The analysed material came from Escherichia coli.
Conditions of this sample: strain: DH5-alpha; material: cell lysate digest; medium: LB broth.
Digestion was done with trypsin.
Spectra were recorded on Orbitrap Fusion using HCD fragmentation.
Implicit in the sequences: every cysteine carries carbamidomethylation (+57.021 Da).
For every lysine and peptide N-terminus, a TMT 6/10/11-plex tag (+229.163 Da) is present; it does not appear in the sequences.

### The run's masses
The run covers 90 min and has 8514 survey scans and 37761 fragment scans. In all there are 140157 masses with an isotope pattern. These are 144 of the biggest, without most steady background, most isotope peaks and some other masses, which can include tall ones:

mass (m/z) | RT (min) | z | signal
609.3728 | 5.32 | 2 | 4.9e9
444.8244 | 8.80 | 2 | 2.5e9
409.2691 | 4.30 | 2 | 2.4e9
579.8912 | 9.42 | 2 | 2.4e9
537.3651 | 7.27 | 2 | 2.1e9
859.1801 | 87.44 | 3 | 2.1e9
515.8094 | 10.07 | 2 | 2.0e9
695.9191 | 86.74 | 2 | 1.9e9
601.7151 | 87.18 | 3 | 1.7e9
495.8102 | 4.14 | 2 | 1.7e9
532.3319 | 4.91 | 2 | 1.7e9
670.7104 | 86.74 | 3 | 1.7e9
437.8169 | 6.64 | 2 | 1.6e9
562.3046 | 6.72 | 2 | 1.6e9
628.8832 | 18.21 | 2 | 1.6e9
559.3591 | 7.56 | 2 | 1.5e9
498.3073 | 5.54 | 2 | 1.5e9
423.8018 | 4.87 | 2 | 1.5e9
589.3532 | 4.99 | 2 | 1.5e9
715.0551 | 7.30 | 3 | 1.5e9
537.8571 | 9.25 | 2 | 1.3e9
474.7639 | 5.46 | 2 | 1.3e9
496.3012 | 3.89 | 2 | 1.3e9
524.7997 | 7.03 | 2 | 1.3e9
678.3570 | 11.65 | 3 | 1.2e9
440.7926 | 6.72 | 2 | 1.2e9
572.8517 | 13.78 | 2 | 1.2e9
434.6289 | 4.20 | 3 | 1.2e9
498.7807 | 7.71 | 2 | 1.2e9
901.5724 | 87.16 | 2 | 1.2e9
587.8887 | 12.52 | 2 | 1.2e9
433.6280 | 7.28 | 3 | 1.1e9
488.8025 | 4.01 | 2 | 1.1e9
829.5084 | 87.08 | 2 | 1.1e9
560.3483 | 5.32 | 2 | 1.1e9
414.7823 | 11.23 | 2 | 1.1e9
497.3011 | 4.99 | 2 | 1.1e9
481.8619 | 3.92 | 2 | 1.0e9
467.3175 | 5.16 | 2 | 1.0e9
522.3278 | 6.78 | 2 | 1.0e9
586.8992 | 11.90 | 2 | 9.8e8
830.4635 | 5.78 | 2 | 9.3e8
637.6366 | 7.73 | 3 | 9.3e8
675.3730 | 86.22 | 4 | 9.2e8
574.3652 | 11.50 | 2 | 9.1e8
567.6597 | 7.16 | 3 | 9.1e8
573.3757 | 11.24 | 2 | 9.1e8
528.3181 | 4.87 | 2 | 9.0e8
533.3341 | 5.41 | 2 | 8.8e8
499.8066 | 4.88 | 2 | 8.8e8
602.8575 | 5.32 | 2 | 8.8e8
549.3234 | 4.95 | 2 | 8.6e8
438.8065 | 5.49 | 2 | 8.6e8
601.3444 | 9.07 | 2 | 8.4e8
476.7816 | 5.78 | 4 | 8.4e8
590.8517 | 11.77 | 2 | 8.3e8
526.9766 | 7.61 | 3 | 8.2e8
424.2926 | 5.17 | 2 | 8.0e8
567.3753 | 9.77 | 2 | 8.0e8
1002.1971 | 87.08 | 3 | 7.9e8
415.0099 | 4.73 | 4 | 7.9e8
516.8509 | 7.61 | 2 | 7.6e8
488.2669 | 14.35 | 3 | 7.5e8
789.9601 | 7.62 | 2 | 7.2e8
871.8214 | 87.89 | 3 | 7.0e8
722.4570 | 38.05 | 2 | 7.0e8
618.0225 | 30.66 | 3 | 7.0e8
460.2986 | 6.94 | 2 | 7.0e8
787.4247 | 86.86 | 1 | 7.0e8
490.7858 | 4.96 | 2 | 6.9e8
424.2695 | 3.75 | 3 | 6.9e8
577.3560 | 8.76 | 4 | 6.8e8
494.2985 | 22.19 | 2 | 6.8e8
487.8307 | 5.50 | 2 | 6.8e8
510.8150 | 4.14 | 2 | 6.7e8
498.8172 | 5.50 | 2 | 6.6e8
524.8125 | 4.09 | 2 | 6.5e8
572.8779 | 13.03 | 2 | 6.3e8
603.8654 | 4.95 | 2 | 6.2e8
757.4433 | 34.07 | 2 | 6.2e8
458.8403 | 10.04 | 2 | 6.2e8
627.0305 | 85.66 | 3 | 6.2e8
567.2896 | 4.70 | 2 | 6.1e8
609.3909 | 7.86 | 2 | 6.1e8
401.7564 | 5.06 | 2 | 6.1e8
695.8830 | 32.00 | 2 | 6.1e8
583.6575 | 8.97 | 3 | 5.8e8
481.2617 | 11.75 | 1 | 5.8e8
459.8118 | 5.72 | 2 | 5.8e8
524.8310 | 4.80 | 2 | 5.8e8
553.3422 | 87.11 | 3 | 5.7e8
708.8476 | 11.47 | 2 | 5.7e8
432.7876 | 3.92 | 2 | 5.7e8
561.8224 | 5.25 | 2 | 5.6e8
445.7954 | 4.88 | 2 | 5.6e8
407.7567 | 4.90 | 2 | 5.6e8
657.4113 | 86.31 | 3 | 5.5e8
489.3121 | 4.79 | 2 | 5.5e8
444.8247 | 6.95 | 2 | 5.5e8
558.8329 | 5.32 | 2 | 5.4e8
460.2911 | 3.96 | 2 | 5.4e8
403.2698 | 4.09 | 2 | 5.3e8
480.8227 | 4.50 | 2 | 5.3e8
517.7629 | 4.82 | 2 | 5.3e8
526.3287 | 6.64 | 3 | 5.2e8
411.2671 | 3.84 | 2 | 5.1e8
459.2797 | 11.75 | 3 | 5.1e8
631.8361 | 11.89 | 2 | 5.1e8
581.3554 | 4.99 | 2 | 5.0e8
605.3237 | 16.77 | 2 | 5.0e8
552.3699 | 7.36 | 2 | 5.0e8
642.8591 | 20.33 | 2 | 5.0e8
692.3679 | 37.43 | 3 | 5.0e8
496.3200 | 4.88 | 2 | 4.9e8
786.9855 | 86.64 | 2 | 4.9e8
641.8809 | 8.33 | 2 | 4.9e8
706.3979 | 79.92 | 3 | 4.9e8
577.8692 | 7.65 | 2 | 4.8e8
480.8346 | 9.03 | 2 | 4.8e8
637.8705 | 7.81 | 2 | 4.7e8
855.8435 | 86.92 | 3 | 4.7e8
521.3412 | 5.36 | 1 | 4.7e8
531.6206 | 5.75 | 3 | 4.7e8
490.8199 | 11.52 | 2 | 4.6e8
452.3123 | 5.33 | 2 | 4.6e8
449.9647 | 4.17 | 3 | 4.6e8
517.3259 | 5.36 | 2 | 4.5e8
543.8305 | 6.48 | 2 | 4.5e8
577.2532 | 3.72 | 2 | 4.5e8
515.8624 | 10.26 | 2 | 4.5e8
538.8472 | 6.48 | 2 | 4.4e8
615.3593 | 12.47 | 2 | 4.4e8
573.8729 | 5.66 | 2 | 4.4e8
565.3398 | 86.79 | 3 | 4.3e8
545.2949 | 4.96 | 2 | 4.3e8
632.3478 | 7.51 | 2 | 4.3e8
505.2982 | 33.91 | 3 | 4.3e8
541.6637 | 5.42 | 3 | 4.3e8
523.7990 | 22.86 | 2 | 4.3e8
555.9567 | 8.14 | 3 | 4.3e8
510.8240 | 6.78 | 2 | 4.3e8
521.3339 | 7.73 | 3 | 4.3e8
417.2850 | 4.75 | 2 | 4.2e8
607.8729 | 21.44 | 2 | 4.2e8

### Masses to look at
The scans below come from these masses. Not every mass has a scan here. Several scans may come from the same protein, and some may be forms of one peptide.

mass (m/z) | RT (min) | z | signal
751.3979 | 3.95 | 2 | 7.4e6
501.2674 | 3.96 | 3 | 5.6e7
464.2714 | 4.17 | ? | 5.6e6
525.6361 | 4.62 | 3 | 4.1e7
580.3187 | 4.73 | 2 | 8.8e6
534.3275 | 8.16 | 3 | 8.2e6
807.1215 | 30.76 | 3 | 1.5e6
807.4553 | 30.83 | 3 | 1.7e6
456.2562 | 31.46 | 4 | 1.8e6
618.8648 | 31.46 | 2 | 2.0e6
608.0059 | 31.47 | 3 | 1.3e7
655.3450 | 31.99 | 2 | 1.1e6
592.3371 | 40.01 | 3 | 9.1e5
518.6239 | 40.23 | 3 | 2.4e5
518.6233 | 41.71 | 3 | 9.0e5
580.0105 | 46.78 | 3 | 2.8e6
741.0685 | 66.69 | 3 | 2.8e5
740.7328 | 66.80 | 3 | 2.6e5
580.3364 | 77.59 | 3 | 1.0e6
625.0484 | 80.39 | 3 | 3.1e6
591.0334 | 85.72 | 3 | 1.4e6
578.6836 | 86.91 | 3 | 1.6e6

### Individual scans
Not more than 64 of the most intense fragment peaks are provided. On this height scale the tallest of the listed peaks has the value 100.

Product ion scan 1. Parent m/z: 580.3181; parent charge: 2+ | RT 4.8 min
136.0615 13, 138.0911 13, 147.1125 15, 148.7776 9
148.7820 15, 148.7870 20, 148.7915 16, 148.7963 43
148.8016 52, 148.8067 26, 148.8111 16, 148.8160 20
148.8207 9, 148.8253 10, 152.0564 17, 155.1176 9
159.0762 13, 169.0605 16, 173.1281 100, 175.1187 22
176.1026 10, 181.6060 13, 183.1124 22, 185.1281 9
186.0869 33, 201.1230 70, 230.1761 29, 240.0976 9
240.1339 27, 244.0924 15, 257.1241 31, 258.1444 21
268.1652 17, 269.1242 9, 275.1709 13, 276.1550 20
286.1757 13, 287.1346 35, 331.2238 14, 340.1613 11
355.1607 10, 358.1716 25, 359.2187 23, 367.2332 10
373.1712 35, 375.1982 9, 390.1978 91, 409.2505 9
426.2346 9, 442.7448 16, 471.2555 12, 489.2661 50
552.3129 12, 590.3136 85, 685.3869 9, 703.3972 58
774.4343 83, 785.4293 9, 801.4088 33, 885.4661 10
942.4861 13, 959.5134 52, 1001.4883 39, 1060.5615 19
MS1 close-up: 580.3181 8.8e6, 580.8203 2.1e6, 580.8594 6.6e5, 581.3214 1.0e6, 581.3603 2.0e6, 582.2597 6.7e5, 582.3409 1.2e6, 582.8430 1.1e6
Best match: EPVTEAER
Reliability: 0.90
From: Macrodomain Ori protein (maoP, P0ADN4)
Peaks accounted for:
- 175.1187: y1
- 287.1346: y2-NH3
- 358.1716: y3-NH3
- 375.1982: y3
- 785.4293: b5
- 801.4088: y7

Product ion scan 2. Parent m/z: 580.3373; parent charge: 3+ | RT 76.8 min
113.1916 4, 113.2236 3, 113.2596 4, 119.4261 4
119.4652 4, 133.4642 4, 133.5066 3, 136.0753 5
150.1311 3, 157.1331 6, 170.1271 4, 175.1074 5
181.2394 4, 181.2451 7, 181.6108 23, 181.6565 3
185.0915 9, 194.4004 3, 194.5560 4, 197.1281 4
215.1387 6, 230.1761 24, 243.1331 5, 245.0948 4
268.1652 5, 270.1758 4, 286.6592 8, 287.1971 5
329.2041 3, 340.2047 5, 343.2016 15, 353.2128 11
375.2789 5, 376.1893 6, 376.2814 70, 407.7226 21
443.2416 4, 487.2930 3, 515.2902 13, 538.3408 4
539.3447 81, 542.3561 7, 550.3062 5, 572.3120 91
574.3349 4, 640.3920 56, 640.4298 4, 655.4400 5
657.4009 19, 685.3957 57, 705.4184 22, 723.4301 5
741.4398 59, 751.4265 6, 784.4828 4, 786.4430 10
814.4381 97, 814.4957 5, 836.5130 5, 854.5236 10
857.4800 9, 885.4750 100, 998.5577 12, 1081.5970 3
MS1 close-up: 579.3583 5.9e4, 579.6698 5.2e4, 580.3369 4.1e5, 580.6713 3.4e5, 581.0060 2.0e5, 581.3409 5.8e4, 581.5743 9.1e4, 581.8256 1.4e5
Best match: GPMGLEALTTYK
Reliability: 0.99
From: Gamma-glutamyl phosphate reductase (proA, P07004)
Peaks accounted for:
- 136.0753: Y immonium
- 197.1281: internal LT-H2O
- 215.1387: internal LT
- 270.1758: y2 2+
- 287.1971: b1
- 376.2814: y1
- 487.2930: a3
- 515.2902: b3
- 539.3447: y2
- 572.3120: b4
- 574.3349: parent-H2O 3+
- 640.3920: y3
- 657.4009: a5
- 685.3957: b5
- 723.4301: y4-H2O
- 741.4398: y4
- 786.4430: a6
- 814.4381: b6
- 836.5130: y5-H2O
- 854.5236: y5
- 857.4800: a7
- 885.4750: b7
- 998.5577: b8
- 1081.5970: b9-H2O

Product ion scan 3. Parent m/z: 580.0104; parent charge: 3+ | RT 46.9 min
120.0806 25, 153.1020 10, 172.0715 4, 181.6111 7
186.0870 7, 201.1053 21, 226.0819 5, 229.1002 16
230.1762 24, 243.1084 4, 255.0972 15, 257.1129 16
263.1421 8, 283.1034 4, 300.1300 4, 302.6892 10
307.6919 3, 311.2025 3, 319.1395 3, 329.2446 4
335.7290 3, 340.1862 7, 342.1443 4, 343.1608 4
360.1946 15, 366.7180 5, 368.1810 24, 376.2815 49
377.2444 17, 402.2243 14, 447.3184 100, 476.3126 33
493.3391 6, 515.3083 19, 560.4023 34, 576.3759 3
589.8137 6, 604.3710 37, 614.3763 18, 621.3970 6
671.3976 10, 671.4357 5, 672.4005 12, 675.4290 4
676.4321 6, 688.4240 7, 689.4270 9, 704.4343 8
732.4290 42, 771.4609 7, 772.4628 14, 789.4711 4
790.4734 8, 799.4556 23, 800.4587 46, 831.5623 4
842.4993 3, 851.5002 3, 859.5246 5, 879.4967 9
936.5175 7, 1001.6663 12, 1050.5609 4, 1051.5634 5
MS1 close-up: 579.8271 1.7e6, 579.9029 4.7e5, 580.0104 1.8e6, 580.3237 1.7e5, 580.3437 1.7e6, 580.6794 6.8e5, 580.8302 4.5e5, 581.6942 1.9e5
Best match: FVQQFGNQLAK
Reliability: 0.99
From: Chromosome partition protein MukB (mukB, Q8XDG0)
Peaks accounted for:
- 120.0806: F immonium
- 172.0715: internal GN
- 376.2815: y1
- 377.2444: b1
- 447.3184: y2
- 476.3126: b2
- 560.4023: y3
- 576.3759: a3
- 604.3710: b3
- 671.4357: y4-NH3
- 704.4343: a4
- 732.4290: b4
- 842.4993: y6-NH3
- 851.5002: a5
- 859.5246: y6
- 879.4967: b5
- 936.5175: b6
- 1050.5609: b7
- 1051.5634: b7 iso1

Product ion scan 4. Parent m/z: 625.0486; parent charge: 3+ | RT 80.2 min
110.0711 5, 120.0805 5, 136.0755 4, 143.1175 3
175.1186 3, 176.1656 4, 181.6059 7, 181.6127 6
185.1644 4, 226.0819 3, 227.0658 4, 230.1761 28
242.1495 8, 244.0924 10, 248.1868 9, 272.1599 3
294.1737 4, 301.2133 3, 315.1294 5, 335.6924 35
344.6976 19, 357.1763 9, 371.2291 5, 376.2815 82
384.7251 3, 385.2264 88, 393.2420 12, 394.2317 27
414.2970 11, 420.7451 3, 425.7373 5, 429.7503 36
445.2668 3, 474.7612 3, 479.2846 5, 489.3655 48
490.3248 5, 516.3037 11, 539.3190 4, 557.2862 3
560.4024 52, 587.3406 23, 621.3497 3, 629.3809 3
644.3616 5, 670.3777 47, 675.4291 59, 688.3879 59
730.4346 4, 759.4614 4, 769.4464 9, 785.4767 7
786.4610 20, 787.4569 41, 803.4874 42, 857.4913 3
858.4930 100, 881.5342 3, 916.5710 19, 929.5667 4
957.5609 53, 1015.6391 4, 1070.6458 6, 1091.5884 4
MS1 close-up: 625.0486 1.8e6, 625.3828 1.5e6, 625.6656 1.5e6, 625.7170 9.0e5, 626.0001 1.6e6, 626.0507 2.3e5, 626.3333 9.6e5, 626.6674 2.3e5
Best match: TNAATVAVIQDALK
Reliability: 0.99
From: Gamma-glutamyl phosphate reductase (proA, P07004)
Peaks accounted for:
- 242.1495: internal IQ
- 244.0924: internal QD
- 272.1599: internal ATV
- 315.1294: internal QDA
- 371.2291: internal TVAV
- 376.2815: y1
- 393.2420: y5-H2O 2+
- 445.2668: b2
- 489.3655: y2
- 516.3037: b3
- 560.4024: y3
- 587.3406: b4
- 670.3777: b5-H2O
- 675.4291: y4
- 688.3879: b5
- 759.4614: a6
- 769.4464: b6-H2O
- 785.4767: y5-H2O
- 786.4610: y5-NH3
- 787.4569: b6
- 803.4874: y5
- 858.4930: b7
- 916.5710: y6
- 929.5667: a8
- 957.5609: b8
- 1015.6391: y7
- 1070.6458: b9

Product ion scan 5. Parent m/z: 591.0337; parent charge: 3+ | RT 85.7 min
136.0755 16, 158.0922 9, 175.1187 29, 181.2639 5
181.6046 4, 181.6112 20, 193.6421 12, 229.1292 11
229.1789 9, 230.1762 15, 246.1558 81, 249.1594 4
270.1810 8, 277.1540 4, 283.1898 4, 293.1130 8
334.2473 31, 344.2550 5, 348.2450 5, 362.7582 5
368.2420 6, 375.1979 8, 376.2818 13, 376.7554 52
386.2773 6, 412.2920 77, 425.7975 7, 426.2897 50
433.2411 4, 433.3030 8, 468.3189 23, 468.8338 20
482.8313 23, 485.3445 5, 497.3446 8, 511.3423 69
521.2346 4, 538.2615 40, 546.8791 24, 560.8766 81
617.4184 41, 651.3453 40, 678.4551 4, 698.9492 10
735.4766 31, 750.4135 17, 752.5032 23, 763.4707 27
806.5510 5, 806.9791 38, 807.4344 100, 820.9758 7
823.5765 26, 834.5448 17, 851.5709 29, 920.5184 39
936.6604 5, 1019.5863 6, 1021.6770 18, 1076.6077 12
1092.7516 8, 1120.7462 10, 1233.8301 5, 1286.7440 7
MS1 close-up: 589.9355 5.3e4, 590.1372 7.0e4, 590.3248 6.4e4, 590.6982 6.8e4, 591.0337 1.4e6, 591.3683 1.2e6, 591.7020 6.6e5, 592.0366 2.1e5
Best match: RVPLGVIGVIYEAR
Reliability: 0.99
From: Gamma-glutamyl phosphate reductase (proA, P07004)
Peaks accounted for:
- 136.0755: Y immonium
- 158.0922: y1-NH3
- 175.1187: y1
- 193.6421: b1 2+
- 229.1292: y2-NH3
- 246.1558: y2
- 249.1594: internal IY-CO
- 270.1810: internal LGV
- 277.1540: internal IY
- 283.1898: b3-NH3 2+
- 293.1130: internal YE
- 348.2450: b4 2+
- 368.2420: b5-NH3 2+
- 375.1979: y3
- 376.7554: b5 2+
- 386.2773: b1
- 426.2897: b6 2+
- 468.3189: b2-NH3
- 482.8313: b7 2+
- 485.3445: b2
- 511.3423: b8 2+
- 521.2346: y4-NH3
- 538.2615: y4
- 560.8766: b9 2+
- 617.4184: b10 2+
- 651.3453: y5
- 678.4551: b4-NH3
- 698.9492: b11 2+
- 735.4766: b5-NH3
- 750.4135: y6
- 752.5032: b5
- 763.4707: b12 2+
- 807.4344: y7
- 823.5765: a6
- 834.5448: b6-NH3
- 851.5709: b6
- 920.5184: y8
- 1019.5863: y9
- 1021.6770: b8
- 1076.6077: y10
- 1092.7516: a9
- 1120.7462: b9
- 1233.8301: b10
- 1286.7440: y12

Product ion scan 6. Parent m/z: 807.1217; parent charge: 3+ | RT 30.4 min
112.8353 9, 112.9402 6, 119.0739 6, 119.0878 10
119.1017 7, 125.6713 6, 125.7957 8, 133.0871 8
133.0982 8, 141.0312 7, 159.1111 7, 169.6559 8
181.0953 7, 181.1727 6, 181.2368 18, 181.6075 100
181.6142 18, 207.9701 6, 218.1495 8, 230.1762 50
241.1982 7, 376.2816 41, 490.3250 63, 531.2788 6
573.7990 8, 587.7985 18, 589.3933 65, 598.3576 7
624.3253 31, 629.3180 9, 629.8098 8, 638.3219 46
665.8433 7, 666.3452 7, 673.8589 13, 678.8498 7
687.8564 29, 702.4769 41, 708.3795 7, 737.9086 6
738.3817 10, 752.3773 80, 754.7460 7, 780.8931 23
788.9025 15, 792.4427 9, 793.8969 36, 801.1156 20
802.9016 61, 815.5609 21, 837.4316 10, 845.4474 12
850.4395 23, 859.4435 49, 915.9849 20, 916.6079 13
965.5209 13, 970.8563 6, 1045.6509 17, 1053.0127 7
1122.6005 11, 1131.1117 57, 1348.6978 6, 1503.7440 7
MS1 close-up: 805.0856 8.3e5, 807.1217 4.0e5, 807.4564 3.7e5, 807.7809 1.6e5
Best match: TQRPSTCNTVETLLVNK
Reliability: 0.99
From: Gamma-glutamyl phosphate reductase (proA, P07004)
Peaks accounted for:
- 376.2816: y1
- 490.3250: y2
- 587.7985: b8 2+
- 589.3933: y3
- 598.3576: b3-NH3
- 629.3180: b9-H2O 2+
- 629.8098: b9-NH3 2+
- 638.3219: b9 2+
- 678.8498: b10-H2O 2+
- 687.8564: b10 2+
- 702.4769: y4
- 752.3773: b11 2+
- 793.8969: b12-H2O 2+
- 801.1156: parent-H2O 3+
- 802.9016: b12 2+
- 815.5609: y5
- 850.4395: b13-H2O 2+
- 859.4435: b13 2+
- 915.9849: b14 2+
- 916.6079: y6
- 965.5209: b15 2+
- 1045.6509: y7
- 1503.7440: b11

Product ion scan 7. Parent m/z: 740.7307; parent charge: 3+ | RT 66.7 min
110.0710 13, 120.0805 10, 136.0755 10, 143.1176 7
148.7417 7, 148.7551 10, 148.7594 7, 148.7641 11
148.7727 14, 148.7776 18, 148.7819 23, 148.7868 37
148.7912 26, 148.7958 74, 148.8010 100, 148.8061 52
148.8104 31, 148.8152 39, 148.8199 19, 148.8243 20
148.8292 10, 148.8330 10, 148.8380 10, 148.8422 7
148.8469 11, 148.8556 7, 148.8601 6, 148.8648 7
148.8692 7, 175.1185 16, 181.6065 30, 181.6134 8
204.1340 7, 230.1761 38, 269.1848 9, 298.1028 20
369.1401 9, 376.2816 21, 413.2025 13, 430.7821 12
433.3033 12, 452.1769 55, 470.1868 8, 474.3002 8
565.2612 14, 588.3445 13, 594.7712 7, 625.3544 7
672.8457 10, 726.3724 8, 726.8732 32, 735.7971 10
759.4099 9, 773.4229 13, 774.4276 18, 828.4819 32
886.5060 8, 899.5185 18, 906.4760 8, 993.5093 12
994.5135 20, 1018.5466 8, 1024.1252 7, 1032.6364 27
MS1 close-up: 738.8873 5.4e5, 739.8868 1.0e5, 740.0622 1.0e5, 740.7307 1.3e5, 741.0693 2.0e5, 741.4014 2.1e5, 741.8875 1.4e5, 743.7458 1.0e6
Best match: MLNQGLQNVSFGQVNSVR
Reliability: 0.90
From: Chromosome partition protein MukB (mukB, Q8XDG0)
Peaks accounted for:
- 120.0805: F immonium
- 175.1185: y1
- 474.3002: b2
- 588.3445: b3
- 759.4099: y7
- 773.4229: b5
- 886.5060: b6
- 906.4760: y8
- 993.5093: y9

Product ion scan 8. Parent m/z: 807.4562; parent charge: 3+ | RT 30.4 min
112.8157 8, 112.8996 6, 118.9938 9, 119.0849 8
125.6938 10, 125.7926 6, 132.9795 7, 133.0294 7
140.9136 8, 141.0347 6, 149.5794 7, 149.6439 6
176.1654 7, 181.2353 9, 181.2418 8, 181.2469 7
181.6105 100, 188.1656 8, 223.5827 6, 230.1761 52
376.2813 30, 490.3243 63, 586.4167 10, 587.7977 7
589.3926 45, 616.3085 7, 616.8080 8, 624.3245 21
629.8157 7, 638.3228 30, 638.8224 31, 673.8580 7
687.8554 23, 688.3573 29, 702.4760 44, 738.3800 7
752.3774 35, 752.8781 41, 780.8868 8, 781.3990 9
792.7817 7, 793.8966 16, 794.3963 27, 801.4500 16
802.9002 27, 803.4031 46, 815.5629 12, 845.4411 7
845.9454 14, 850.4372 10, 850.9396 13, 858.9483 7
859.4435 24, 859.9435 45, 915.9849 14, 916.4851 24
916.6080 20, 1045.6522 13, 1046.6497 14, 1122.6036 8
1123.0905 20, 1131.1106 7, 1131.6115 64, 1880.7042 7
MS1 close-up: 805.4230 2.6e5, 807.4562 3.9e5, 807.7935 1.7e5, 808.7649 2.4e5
Best match: TQRPSTCNTVETLLVNK selected as M+1
Reliability: 0.99
From: Gamma-glutamyl phosphate reductase (proA, P07004)
Peaks accounted for:
- 376.2813: y1
- 490.3243: y2
- 587.7977: b8 2+
- 589.3926: y3
- 629.8157: b9-NH3 2+
- 638.3228: b9 2+
- 638.8224: b9 2+ iso1
- 687.8554: b10 2+
- 688.3573: b10 2+ iso1
- 702.4760: y4
- 752.3774: b11 2+
- 752.8781: b11 2+ iso1
- 793.8966: b12-H2O 2+
- 794.3963: b12-NH3 2+
- 801.4500: parent-NH3 3+
- 802.9002: b12 2+
- 803.4031: b12 2+ iso1
- 815.5629: y5
- 845.9454: y13-NH3 2+
- 850.4372: b13-H2O 2+
- 850.9396: b13-NH3 2+
- 859.4435: b13 2+
- 859.9435: b13 2+ iso1
- 915.9849: b14 2+
- 916.4851: b14 2+ iso1
- 916.6080: y6
- 1045.6522: y7
- 1046.6497: y7 iso1

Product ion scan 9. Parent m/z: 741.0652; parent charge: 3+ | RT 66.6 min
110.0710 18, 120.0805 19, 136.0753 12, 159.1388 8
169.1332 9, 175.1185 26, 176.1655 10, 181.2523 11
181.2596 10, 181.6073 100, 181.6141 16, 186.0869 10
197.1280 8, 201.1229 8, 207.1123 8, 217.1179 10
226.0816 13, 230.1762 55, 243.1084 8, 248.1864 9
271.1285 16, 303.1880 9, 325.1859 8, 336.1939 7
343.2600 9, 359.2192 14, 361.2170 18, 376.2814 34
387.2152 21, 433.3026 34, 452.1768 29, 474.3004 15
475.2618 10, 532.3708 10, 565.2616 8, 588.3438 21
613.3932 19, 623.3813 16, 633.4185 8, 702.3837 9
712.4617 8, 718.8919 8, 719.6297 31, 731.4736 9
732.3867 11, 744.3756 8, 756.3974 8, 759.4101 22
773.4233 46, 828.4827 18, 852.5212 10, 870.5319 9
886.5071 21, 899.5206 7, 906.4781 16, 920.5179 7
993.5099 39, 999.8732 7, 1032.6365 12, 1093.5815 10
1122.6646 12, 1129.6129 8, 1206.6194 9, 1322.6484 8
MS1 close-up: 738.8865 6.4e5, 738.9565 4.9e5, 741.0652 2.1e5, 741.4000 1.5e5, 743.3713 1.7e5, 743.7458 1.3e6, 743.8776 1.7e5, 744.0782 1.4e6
Best match: MLNQGLQNVSFGQVNSVR selected as M+1
Reliability: 0.80
Other possibilities: MLNQGLQ[Deamidated]NVSFGQVNSVR (prob. 0.15)
Either deamidation, or the instrument picked a heavier isotope.
From: Chromosome partition protein MukB (mukB, Q8XDG0)
Peaks accounted for, assuming the first:
- 120.0805: F immonium
- 175.1185: y1
- 361.2170: b1
- 474.3004: b2
- 475.2618: y4
- 588.3438: b3
- 702.3837: y6
- 744.3756: y14-NH3 2+
- 756.3974: b5-NH3
- 759.4101: y7
- 773.4233: b5
- 886.5071: b6
- 906.4781: y8
- 993.5099: y9
- 1206.6194: y11

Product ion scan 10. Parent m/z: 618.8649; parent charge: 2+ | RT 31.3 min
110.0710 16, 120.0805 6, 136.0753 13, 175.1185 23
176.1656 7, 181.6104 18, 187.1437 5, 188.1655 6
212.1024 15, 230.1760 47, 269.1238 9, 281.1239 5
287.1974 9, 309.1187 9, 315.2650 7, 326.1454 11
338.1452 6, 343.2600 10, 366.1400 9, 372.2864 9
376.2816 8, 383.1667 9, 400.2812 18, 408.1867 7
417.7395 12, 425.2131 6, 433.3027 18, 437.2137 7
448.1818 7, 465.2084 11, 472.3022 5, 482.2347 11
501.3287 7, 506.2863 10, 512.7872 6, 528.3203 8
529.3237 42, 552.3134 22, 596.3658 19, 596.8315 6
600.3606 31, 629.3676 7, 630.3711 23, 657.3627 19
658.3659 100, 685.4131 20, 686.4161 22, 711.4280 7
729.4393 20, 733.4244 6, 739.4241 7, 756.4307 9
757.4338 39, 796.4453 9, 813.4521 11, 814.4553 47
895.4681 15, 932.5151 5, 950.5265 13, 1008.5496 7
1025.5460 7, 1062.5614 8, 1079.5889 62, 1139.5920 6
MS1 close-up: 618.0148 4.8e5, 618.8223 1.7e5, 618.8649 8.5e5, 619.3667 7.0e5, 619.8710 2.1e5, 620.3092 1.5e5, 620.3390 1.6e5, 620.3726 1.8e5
Best match: IGIGDYTIR
Reliability: 0.40
From: Gamma-glutamyl phosphate reductase (proA, P07004), if the peptide is right
Peaks accounted for:
- 136.0753: Y immonium
- 175.1185: y1
- 315.2650: a1
- 343.2600: b1
- 372.2864: a2
- 400.2812: b2
- 552.3134: y4
- 685.4131: b5

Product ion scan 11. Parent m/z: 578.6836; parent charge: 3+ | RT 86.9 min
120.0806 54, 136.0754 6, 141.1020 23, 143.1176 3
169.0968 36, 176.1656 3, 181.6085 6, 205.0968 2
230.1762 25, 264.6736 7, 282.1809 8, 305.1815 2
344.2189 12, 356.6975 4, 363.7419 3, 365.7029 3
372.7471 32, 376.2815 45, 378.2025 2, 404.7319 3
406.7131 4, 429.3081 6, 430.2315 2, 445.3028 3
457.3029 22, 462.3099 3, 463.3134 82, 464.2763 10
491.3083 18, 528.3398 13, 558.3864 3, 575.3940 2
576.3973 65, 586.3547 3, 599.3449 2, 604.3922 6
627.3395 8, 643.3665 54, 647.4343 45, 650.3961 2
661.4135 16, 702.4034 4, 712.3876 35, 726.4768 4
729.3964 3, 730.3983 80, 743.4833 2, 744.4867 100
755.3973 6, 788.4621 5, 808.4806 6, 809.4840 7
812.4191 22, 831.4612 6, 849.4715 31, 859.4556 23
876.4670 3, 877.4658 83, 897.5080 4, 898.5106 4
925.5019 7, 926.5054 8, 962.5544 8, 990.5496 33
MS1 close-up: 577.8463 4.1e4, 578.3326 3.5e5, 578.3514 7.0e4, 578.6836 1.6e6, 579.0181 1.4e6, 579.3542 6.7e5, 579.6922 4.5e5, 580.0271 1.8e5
Best match: NIADSFLPALSK
Reliability: 0.99
From: Gamma-glutamyl phosphate reductase (proA, P07004)
Peaks accounted for:
- 120.0806: F immonium
- 141.1020: internal PA-CO
- 169.0968: internal PA
- 282.1809: internal LPA
- 344.2189: b1
- 363.7419: y5-H2O 2+
- 372.7471: y5 2+
- 376.2815: y1
- 429.3081: a2
- 445.3028: y2-H2O
- 457.3029: b2
- 463.3134: y2
- 528.3398: b3
- 558.3864: y3-H2O
- 576.3973: y3
- 643.3665: b4
- 647.4343: y4
- 702.4034: a5
- 712.3876: b5-H2O
- 726.4768: y5-H2O
- 730.3983: b5
- 744.4867: y5
- 849.4715: a6
- 859.4556: b6-H2O
- 877.4658: b6
- 962.5544: a7
- 990.5496: b7

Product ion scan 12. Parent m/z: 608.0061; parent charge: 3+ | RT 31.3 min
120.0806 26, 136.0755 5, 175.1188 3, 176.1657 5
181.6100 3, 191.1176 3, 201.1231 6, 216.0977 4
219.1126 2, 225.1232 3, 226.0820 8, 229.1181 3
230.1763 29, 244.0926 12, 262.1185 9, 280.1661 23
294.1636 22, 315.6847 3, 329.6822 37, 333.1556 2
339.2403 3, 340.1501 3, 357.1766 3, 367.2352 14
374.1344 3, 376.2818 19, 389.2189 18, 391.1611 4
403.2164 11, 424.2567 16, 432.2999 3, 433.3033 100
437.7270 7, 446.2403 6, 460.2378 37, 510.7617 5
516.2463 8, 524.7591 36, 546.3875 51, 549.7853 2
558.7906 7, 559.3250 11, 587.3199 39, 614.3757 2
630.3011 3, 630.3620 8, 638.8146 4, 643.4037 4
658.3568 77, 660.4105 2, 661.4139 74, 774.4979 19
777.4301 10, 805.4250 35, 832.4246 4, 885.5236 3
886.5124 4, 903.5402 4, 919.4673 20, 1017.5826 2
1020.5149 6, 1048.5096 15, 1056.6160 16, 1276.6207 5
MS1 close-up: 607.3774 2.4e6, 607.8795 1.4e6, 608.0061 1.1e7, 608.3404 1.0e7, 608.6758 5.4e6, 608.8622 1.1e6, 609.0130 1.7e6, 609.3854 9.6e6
Best match: HGYAFNELDLGK
Reliability: 0.99
From: Macrodomain Ori protein (maoP, P0ADN4)
Peaks accounted for:
- 120.0806: F immonium
- 136.0755: Y immonium
- 191.1176: internal AF-CO
- 201.1231: internal LD-CO
- 216.0977: internal NE-CO
- 219.1126: internal AF
- 226.0820: internal NE-H2O
- 229.1181: internal LD
- 244.0926: internal NE
- 262.1185: internal FN
- 294.1636: b3 2+
- 329.6822: b4 2+
- 333.1556: internal AFN
- 339.2403: a1
- 357.1766: internal NEL
- 367.2352: b1
- 376.2818: y1
- 391.1611: internal FNE
- 403.2164: b5 2+
- 424.2567: b2
- 433.3033: y2
- 460.2378: b6 2+
- 516.2463: b7-NH3 2+
- 524.7591: b7 2+
- 546.3875: y3
- 559.3250: a3
- 587.3199: b3
- 630.3011: b9-NH3 2+
- 630.3620: a4
- 638.8146: b9 2+
- 643.4037: y4-H2O
- 658.3568: b4
- 661.4139: y4
- 774.4979: y5
- 777.4301: a5
- 805.4250: b5
- 885.5236: y6-H2O
- 886.5124: y6-NH3
- 903.5402: y6
- 919.4673: b6
- 1017.5826: y7
- 1020.5149: a7
- 1048.5096: b7
- 1276.6207: b9

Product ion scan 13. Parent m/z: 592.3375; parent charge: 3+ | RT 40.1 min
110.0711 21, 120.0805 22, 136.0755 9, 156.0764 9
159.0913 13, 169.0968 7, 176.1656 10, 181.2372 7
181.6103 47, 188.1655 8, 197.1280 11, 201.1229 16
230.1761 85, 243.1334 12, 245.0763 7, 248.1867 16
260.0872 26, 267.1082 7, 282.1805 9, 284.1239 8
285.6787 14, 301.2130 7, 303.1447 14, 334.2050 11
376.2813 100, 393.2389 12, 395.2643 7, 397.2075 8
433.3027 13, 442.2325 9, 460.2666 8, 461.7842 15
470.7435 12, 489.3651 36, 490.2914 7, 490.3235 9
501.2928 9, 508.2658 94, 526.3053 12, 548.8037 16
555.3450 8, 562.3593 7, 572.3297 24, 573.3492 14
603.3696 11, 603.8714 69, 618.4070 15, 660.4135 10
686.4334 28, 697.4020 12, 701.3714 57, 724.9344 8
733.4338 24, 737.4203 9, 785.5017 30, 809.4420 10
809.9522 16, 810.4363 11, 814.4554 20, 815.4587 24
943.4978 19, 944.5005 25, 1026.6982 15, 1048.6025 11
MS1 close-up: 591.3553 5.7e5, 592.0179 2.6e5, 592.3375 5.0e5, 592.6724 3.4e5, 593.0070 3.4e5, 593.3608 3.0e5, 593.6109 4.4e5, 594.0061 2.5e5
Best match: AEAAELEVDELK
Reliability: 0.99
From: Chromosome partition protein MukB (mukB, Q8XDG0)
Peaks accounted for:
- 301.2130: b1
- 376.2813: y1
- 489.3651: y2
- 501.2928: b3
- 572.3297: b4
- 618.4070: y3
- 701.3714: b5
- 733.4338: y4
- 814.4554: b6
- 943.4978: b7

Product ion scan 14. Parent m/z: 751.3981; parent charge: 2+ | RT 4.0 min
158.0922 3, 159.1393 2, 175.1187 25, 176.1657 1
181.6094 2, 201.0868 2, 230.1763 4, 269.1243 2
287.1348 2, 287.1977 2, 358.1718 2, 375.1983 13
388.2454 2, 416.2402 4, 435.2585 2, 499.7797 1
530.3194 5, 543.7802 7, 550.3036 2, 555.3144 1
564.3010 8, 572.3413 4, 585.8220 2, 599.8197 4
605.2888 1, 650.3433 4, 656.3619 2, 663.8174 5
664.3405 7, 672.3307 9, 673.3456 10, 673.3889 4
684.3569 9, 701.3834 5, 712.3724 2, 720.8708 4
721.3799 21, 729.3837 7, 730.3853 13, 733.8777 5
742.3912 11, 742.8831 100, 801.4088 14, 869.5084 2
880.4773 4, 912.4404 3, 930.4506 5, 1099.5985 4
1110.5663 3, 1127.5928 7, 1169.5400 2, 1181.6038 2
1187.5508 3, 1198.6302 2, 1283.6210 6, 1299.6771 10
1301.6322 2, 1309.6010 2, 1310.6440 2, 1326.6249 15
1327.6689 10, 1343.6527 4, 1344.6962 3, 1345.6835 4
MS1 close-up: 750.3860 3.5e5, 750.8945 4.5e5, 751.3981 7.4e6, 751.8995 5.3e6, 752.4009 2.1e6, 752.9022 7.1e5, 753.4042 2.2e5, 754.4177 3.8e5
Against scan 1, the neutral mass is about 342.16 Da heavier. Recurring here: scan 1's y1, y3 and y7. Shifted by that mass: that scan's b5 to 1127.5928 (b8 here).
Best match: GEREPVTEAER
Reliability: 0.99
From: Macrodomain Ori protein (maoP, P0ADN4)
Peaks accounted for:
- 158.0922: y1-NH3
- 175.1187: y1
- 201.0868: internal EA
- 287.1348: y2-NH3
- 358.1718: y3-NH3
- 375.1983: y3
- 388.2454: a2
- 416.2402: b2
- 499.7797: b7 2+
- 543.7802: y9 2+
- 555.3144: b3-NH3
- 564.3010: b8 2+
- 572.3413: b3
- 599.8197: b9 2+
- 605.2888: y5
- 664.3405: b10 2+
- 673.3889: a4
- 684.3569: b4-NH3
- 701.3834: b4
- 742.3912: parent-H2O 2+
- 742.8831: parent-NH3 2+
- 801.4088: y7
- 880.4773: b6-NH3
- 912.4404: y8-H2O
- 930.4506: y8
- 1099.5985: a8
- 1110.5663: b8-NH3
- 1127.5928: b8
- 1181.6038: b9-NH3
- 1198.6302: b9
- 1299.6771: a10
- 1310.6440: b10-NH3
- 1327.6689: b10

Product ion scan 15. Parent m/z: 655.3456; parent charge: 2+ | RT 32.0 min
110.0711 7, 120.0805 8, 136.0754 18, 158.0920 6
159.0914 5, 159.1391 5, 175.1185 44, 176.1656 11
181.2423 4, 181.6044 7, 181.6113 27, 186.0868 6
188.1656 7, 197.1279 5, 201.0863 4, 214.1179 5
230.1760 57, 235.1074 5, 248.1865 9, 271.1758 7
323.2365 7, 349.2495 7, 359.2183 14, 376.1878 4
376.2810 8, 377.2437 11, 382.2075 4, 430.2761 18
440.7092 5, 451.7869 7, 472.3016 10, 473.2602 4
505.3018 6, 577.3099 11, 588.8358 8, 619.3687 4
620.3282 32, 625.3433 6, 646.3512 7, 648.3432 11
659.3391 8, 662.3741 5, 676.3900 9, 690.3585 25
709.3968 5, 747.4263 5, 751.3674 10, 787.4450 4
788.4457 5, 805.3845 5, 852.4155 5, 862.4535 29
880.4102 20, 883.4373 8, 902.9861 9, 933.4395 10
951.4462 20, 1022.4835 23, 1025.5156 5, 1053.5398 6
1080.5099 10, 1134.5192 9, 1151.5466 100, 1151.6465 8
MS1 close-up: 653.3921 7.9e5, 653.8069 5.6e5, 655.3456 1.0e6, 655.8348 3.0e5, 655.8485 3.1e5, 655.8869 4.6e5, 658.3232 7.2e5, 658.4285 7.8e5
Best match: FQDMEAALR
Reliability: 0.99
From: Chromosome partition protein MukB (mukB, Q8XDG0)
Peaks accounted for:
- 120.0805: F immonium
- 158.0920: y1-NH3
- 175.1185: y1
- 271.1758: y2-NH3
- 349.2495: a1
- 377.2437: b1
- 430.2761: y4
- 505.3018: b2
- 620.3282: b3
- 690.3585: y6
- 751.3674: b4
- 805.3845: y7
- 852.4155: a5
- 880.4102: b5
- 933.4395: y8
- 951.4462: b6
- 1022.4835: b7

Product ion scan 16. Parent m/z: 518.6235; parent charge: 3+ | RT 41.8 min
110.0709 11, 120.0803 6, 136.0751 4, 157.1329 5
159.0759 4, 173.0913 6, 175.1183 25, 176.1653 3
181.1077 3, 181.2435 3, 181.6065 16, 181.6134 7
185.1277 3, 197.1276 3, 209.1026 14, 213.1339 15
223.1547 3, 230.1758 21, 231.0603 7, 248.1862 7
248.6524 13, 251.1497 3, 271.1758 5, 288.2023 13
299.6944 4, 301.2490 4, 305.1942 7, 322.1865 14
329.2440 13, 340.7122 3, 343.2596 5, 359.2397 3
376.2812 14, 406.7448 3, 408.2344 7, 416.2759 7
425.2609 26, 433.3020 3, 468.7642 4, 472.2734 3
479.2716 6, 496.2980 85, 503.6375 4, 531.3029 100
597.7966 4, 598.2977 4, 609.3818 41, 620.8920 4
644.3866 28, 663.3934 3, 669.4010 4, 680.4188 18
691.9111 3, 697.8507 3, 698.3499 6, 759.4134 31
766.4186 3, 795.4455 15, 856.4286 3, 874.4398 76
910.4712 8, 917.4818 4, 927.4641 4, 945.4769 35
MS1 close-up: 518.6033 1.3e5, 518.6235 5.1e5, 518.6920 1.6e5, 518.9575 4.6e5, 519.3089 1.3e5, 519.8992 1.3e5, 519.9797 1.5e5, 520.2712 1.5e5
Best match: VSDLDDAIAHIR
Reliability: 0.99
From: Gamma-glutamyl phosphate reductase (proA, P07004)
Peaks accounted for:
- 110.0709: H immonium
- 157.1329: internal AI-CO
- 175.1183: y1
- 181.1077: internal AH-CO
- 185.1277: internal AI
- 209.1026: internal AH
- 213.1339: y3 2+
- 223.1547: internal HI-CO
- 231.0603: internal DD
- 248.6524: y4 2+
- 251.1497: internal HI
- 271.1758: y2-NH3
- 288.2023: y2
- 305.1942: y5 2+
- 322.1865: internal IAH
- 340.7122: y6 2+
- 408.2344: y3-NH3
- 425.2609: y3
- 479.2716: y4-NH3
- 496.2980: y4
- 609.3818: y5
- 644.3866: b4
- 663.3934: y6-NH3
- 680.4188: y6
- 759.4134: b5
- 795.4455: y7
- 856.4286: b6-H2O
- 874.4398: b6
- 910.4712: y8
- 917.4818: a7
- 927.4641: b7-H2O
- 945.4769: b7

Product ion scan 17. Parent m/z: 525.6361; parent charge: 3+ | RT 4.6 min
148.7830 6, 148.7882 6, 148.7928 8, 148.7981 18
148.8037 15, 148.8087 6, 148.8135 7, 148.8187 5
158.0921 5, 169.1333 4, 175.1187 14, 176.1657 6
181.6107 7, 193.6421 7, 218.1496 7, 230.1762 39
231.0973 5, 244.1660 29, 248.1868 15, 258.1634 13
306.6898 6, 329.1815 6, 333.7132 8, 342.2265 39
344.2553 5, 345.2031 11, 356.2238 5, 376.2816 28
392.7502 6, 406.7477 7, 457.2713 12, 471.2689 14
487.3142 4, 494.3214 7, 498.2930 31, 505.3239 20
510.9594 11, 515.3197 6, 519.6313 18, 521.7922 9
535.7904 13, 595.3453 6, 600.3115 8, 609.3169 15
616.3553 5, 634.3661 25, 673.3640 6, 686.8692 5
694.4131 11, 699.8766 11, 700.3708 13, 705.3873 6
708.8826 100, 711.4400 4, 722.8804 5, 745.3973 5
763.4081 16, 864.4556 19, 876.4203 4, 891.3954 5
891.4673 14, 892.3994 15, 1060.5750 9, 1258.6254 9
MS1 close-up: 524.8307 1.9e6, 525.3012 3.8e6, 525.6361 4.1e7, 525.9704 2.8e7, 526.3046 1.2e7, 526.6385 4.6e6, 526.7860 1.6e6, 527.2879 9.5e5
Best match: REPVTEEEK
Reliability: 0.99
From: Macrodomain Ori protein (maoP, P0ADN4)
Peaks accounted for:
- 193.6421: b1 2+
- 258.1634: b2 2+
- 306.6898: b3 2+
- 356.2238: b4 2+
- 376.2816: y1
- 406.7477: b5 2+
- 471.2689: b6 2+
- 487.3142: y2-H2O
- 498.2930: b2-NH3
- 505.3239: y2
- 515.3197: b2
- 519.6313: parent-H2O 3+
- 521.7922: y7-H2O 2+
- 535.7904: b7 2+
- 595.3453: b3-NH3
- 600.3115: b8 2+
- 616.3553: y3-H2O
- 634.3661: y3
- 694.4131: b4-NH3
- 711.4400: b4
- 745.3973: y4-H2O
- 763.4081: y4
- 864.4556: y5
- 1060.5750: y7

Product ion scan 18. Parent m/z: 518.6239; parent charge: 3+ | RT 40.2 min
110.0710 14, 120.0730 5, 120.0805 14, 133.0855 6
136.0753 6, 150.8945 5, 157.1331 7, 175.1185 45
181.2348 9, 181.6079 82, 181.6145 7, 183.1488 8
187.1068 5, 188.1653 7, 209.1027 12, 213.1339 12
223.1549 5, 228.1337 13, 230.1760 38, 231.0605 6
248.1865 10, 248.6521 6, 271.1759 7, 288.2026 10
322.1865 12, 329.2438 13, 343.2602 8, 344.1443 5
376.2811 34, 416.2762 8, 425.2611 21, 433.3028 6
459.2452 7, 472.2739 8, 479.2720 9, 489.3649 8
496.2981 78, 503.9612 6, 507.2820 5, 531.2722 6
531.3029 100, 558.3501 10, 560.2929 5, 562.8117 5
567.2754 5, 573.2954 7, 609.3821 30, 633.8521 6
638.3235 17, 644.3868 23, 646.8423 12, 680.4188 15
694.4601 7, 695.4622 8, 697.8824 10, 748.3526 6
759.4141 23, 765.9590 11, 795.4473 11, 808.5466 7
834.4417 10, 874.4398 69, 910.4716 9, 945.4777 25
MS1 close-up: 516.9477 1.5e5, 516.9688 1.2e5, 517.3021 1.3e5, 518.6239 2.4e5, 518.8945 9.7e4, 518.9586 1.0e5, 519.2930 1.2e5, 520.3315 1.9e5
Same precursor as scan 16, but 2 min earlier. Recurring here: scan 16's y3, y3 2+, y4, y4 2+, y5, y6, y7 and y8.
Best match: VSDLDDAIAHIR
Reliability: 0.99
From: Gamma-glutamyl phosphate reductase (proA, P07004)
Peaks accounted for:
- 110.0710: H immonium
- 175.1185: y1
- 209.1027: internal AH
- 213.1339: y3 2+
- 231.0605: internal DD
- 248.6521: y4 2+
- 271.1759: y2-NH3
- 288.2026: y2
- 322.1865: internal IAH
- 344.1443: internal DLD
- 416.2762: b2
- 425.2611: y3
- 479.2720: y4-NH3
- 496.2981: y4
- 531.3029: b3
- 609.3821: y5
- 644.3868: b4
- 680.4188: y6
- 759.4141: b5
- 795.4473: y7
- 874.4398: b6
- 910.4716: y8
- 945.4777: b7

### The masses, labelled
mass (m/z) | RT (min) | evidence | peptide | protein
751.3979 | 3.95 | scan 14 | GEREPVTEAER | maoP
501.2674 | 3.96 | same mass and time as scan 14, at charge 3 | GEREPVTEAER | maoP
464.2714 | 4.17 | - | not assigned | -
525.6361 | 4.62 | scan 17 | REPVTEEEK | maoP
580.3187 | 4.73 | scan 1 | EPVTEAER | maoP
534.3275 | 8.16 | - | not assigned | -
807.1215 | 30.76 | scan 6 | TQRPSTCNTVETLLVNK | proA
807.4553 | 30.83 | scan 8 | TQRPSTCNTVETLLVNK selected as M+1 | proA
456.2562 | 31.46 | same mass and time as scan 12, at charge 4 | HGYAFNELDLGK | maoP
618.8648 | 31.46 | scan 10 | IGIGDYTIR (only a guess) | proA, if the peptide is right
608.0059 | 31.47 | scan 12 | HGYAFNELDLGK | maoP
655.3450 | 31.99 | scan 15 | FQDMEAALR | mukB
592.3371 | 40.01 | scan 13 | AEAAELEVDELK | mukB
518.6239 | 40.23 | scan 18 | VSDLDDAIAHIR | proA
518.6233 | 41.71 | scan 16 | VSDLDDAIAHIR | proA
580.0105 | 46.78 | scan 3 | FVQQFGNQLAK | mukB
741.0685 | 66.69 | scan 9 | MLNQGLQNVSFGQVNSVR selected as M+1 (uncertain) | mukB
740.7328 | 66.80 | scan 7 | MLNQGLQNVSFGQVNSVR | mukB
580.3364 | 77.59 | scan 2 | GPMGLEALTTYK | proA
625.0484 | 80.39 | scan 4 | TNAATVAVIQDALK | proA
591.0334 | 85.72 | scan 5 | RVPLGVIGVIYEAR | proA
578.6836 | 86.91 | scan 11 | NIADSFLPALSK | proA

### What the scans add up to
- Scans 1, 12, 14 and 17: 4 peptides of Macrodomain Ori protein (maoP, P0ADN4). These scans cover residues 38-58 and 66-76 of its 112 residues.
- Scans 2, 4, 5, 6, 8, 11, 16 and 18: 6 peptides of Gamma-glutamyl phosphate reductase (proA, P07004). These scans cover residues 109-122, 151-164, 247-275, 323-334 and 395-406 of its 417 residues. Scan 10 may belong here too.
- Scans 3, 7, 9, 13 and 15: 4 peptides of Chromosome partition protein MukB (mukB, Q8XDG0). These scans cover residues 232-240, 385-396, 911-921 and 1257-1274 of its 1486 residues.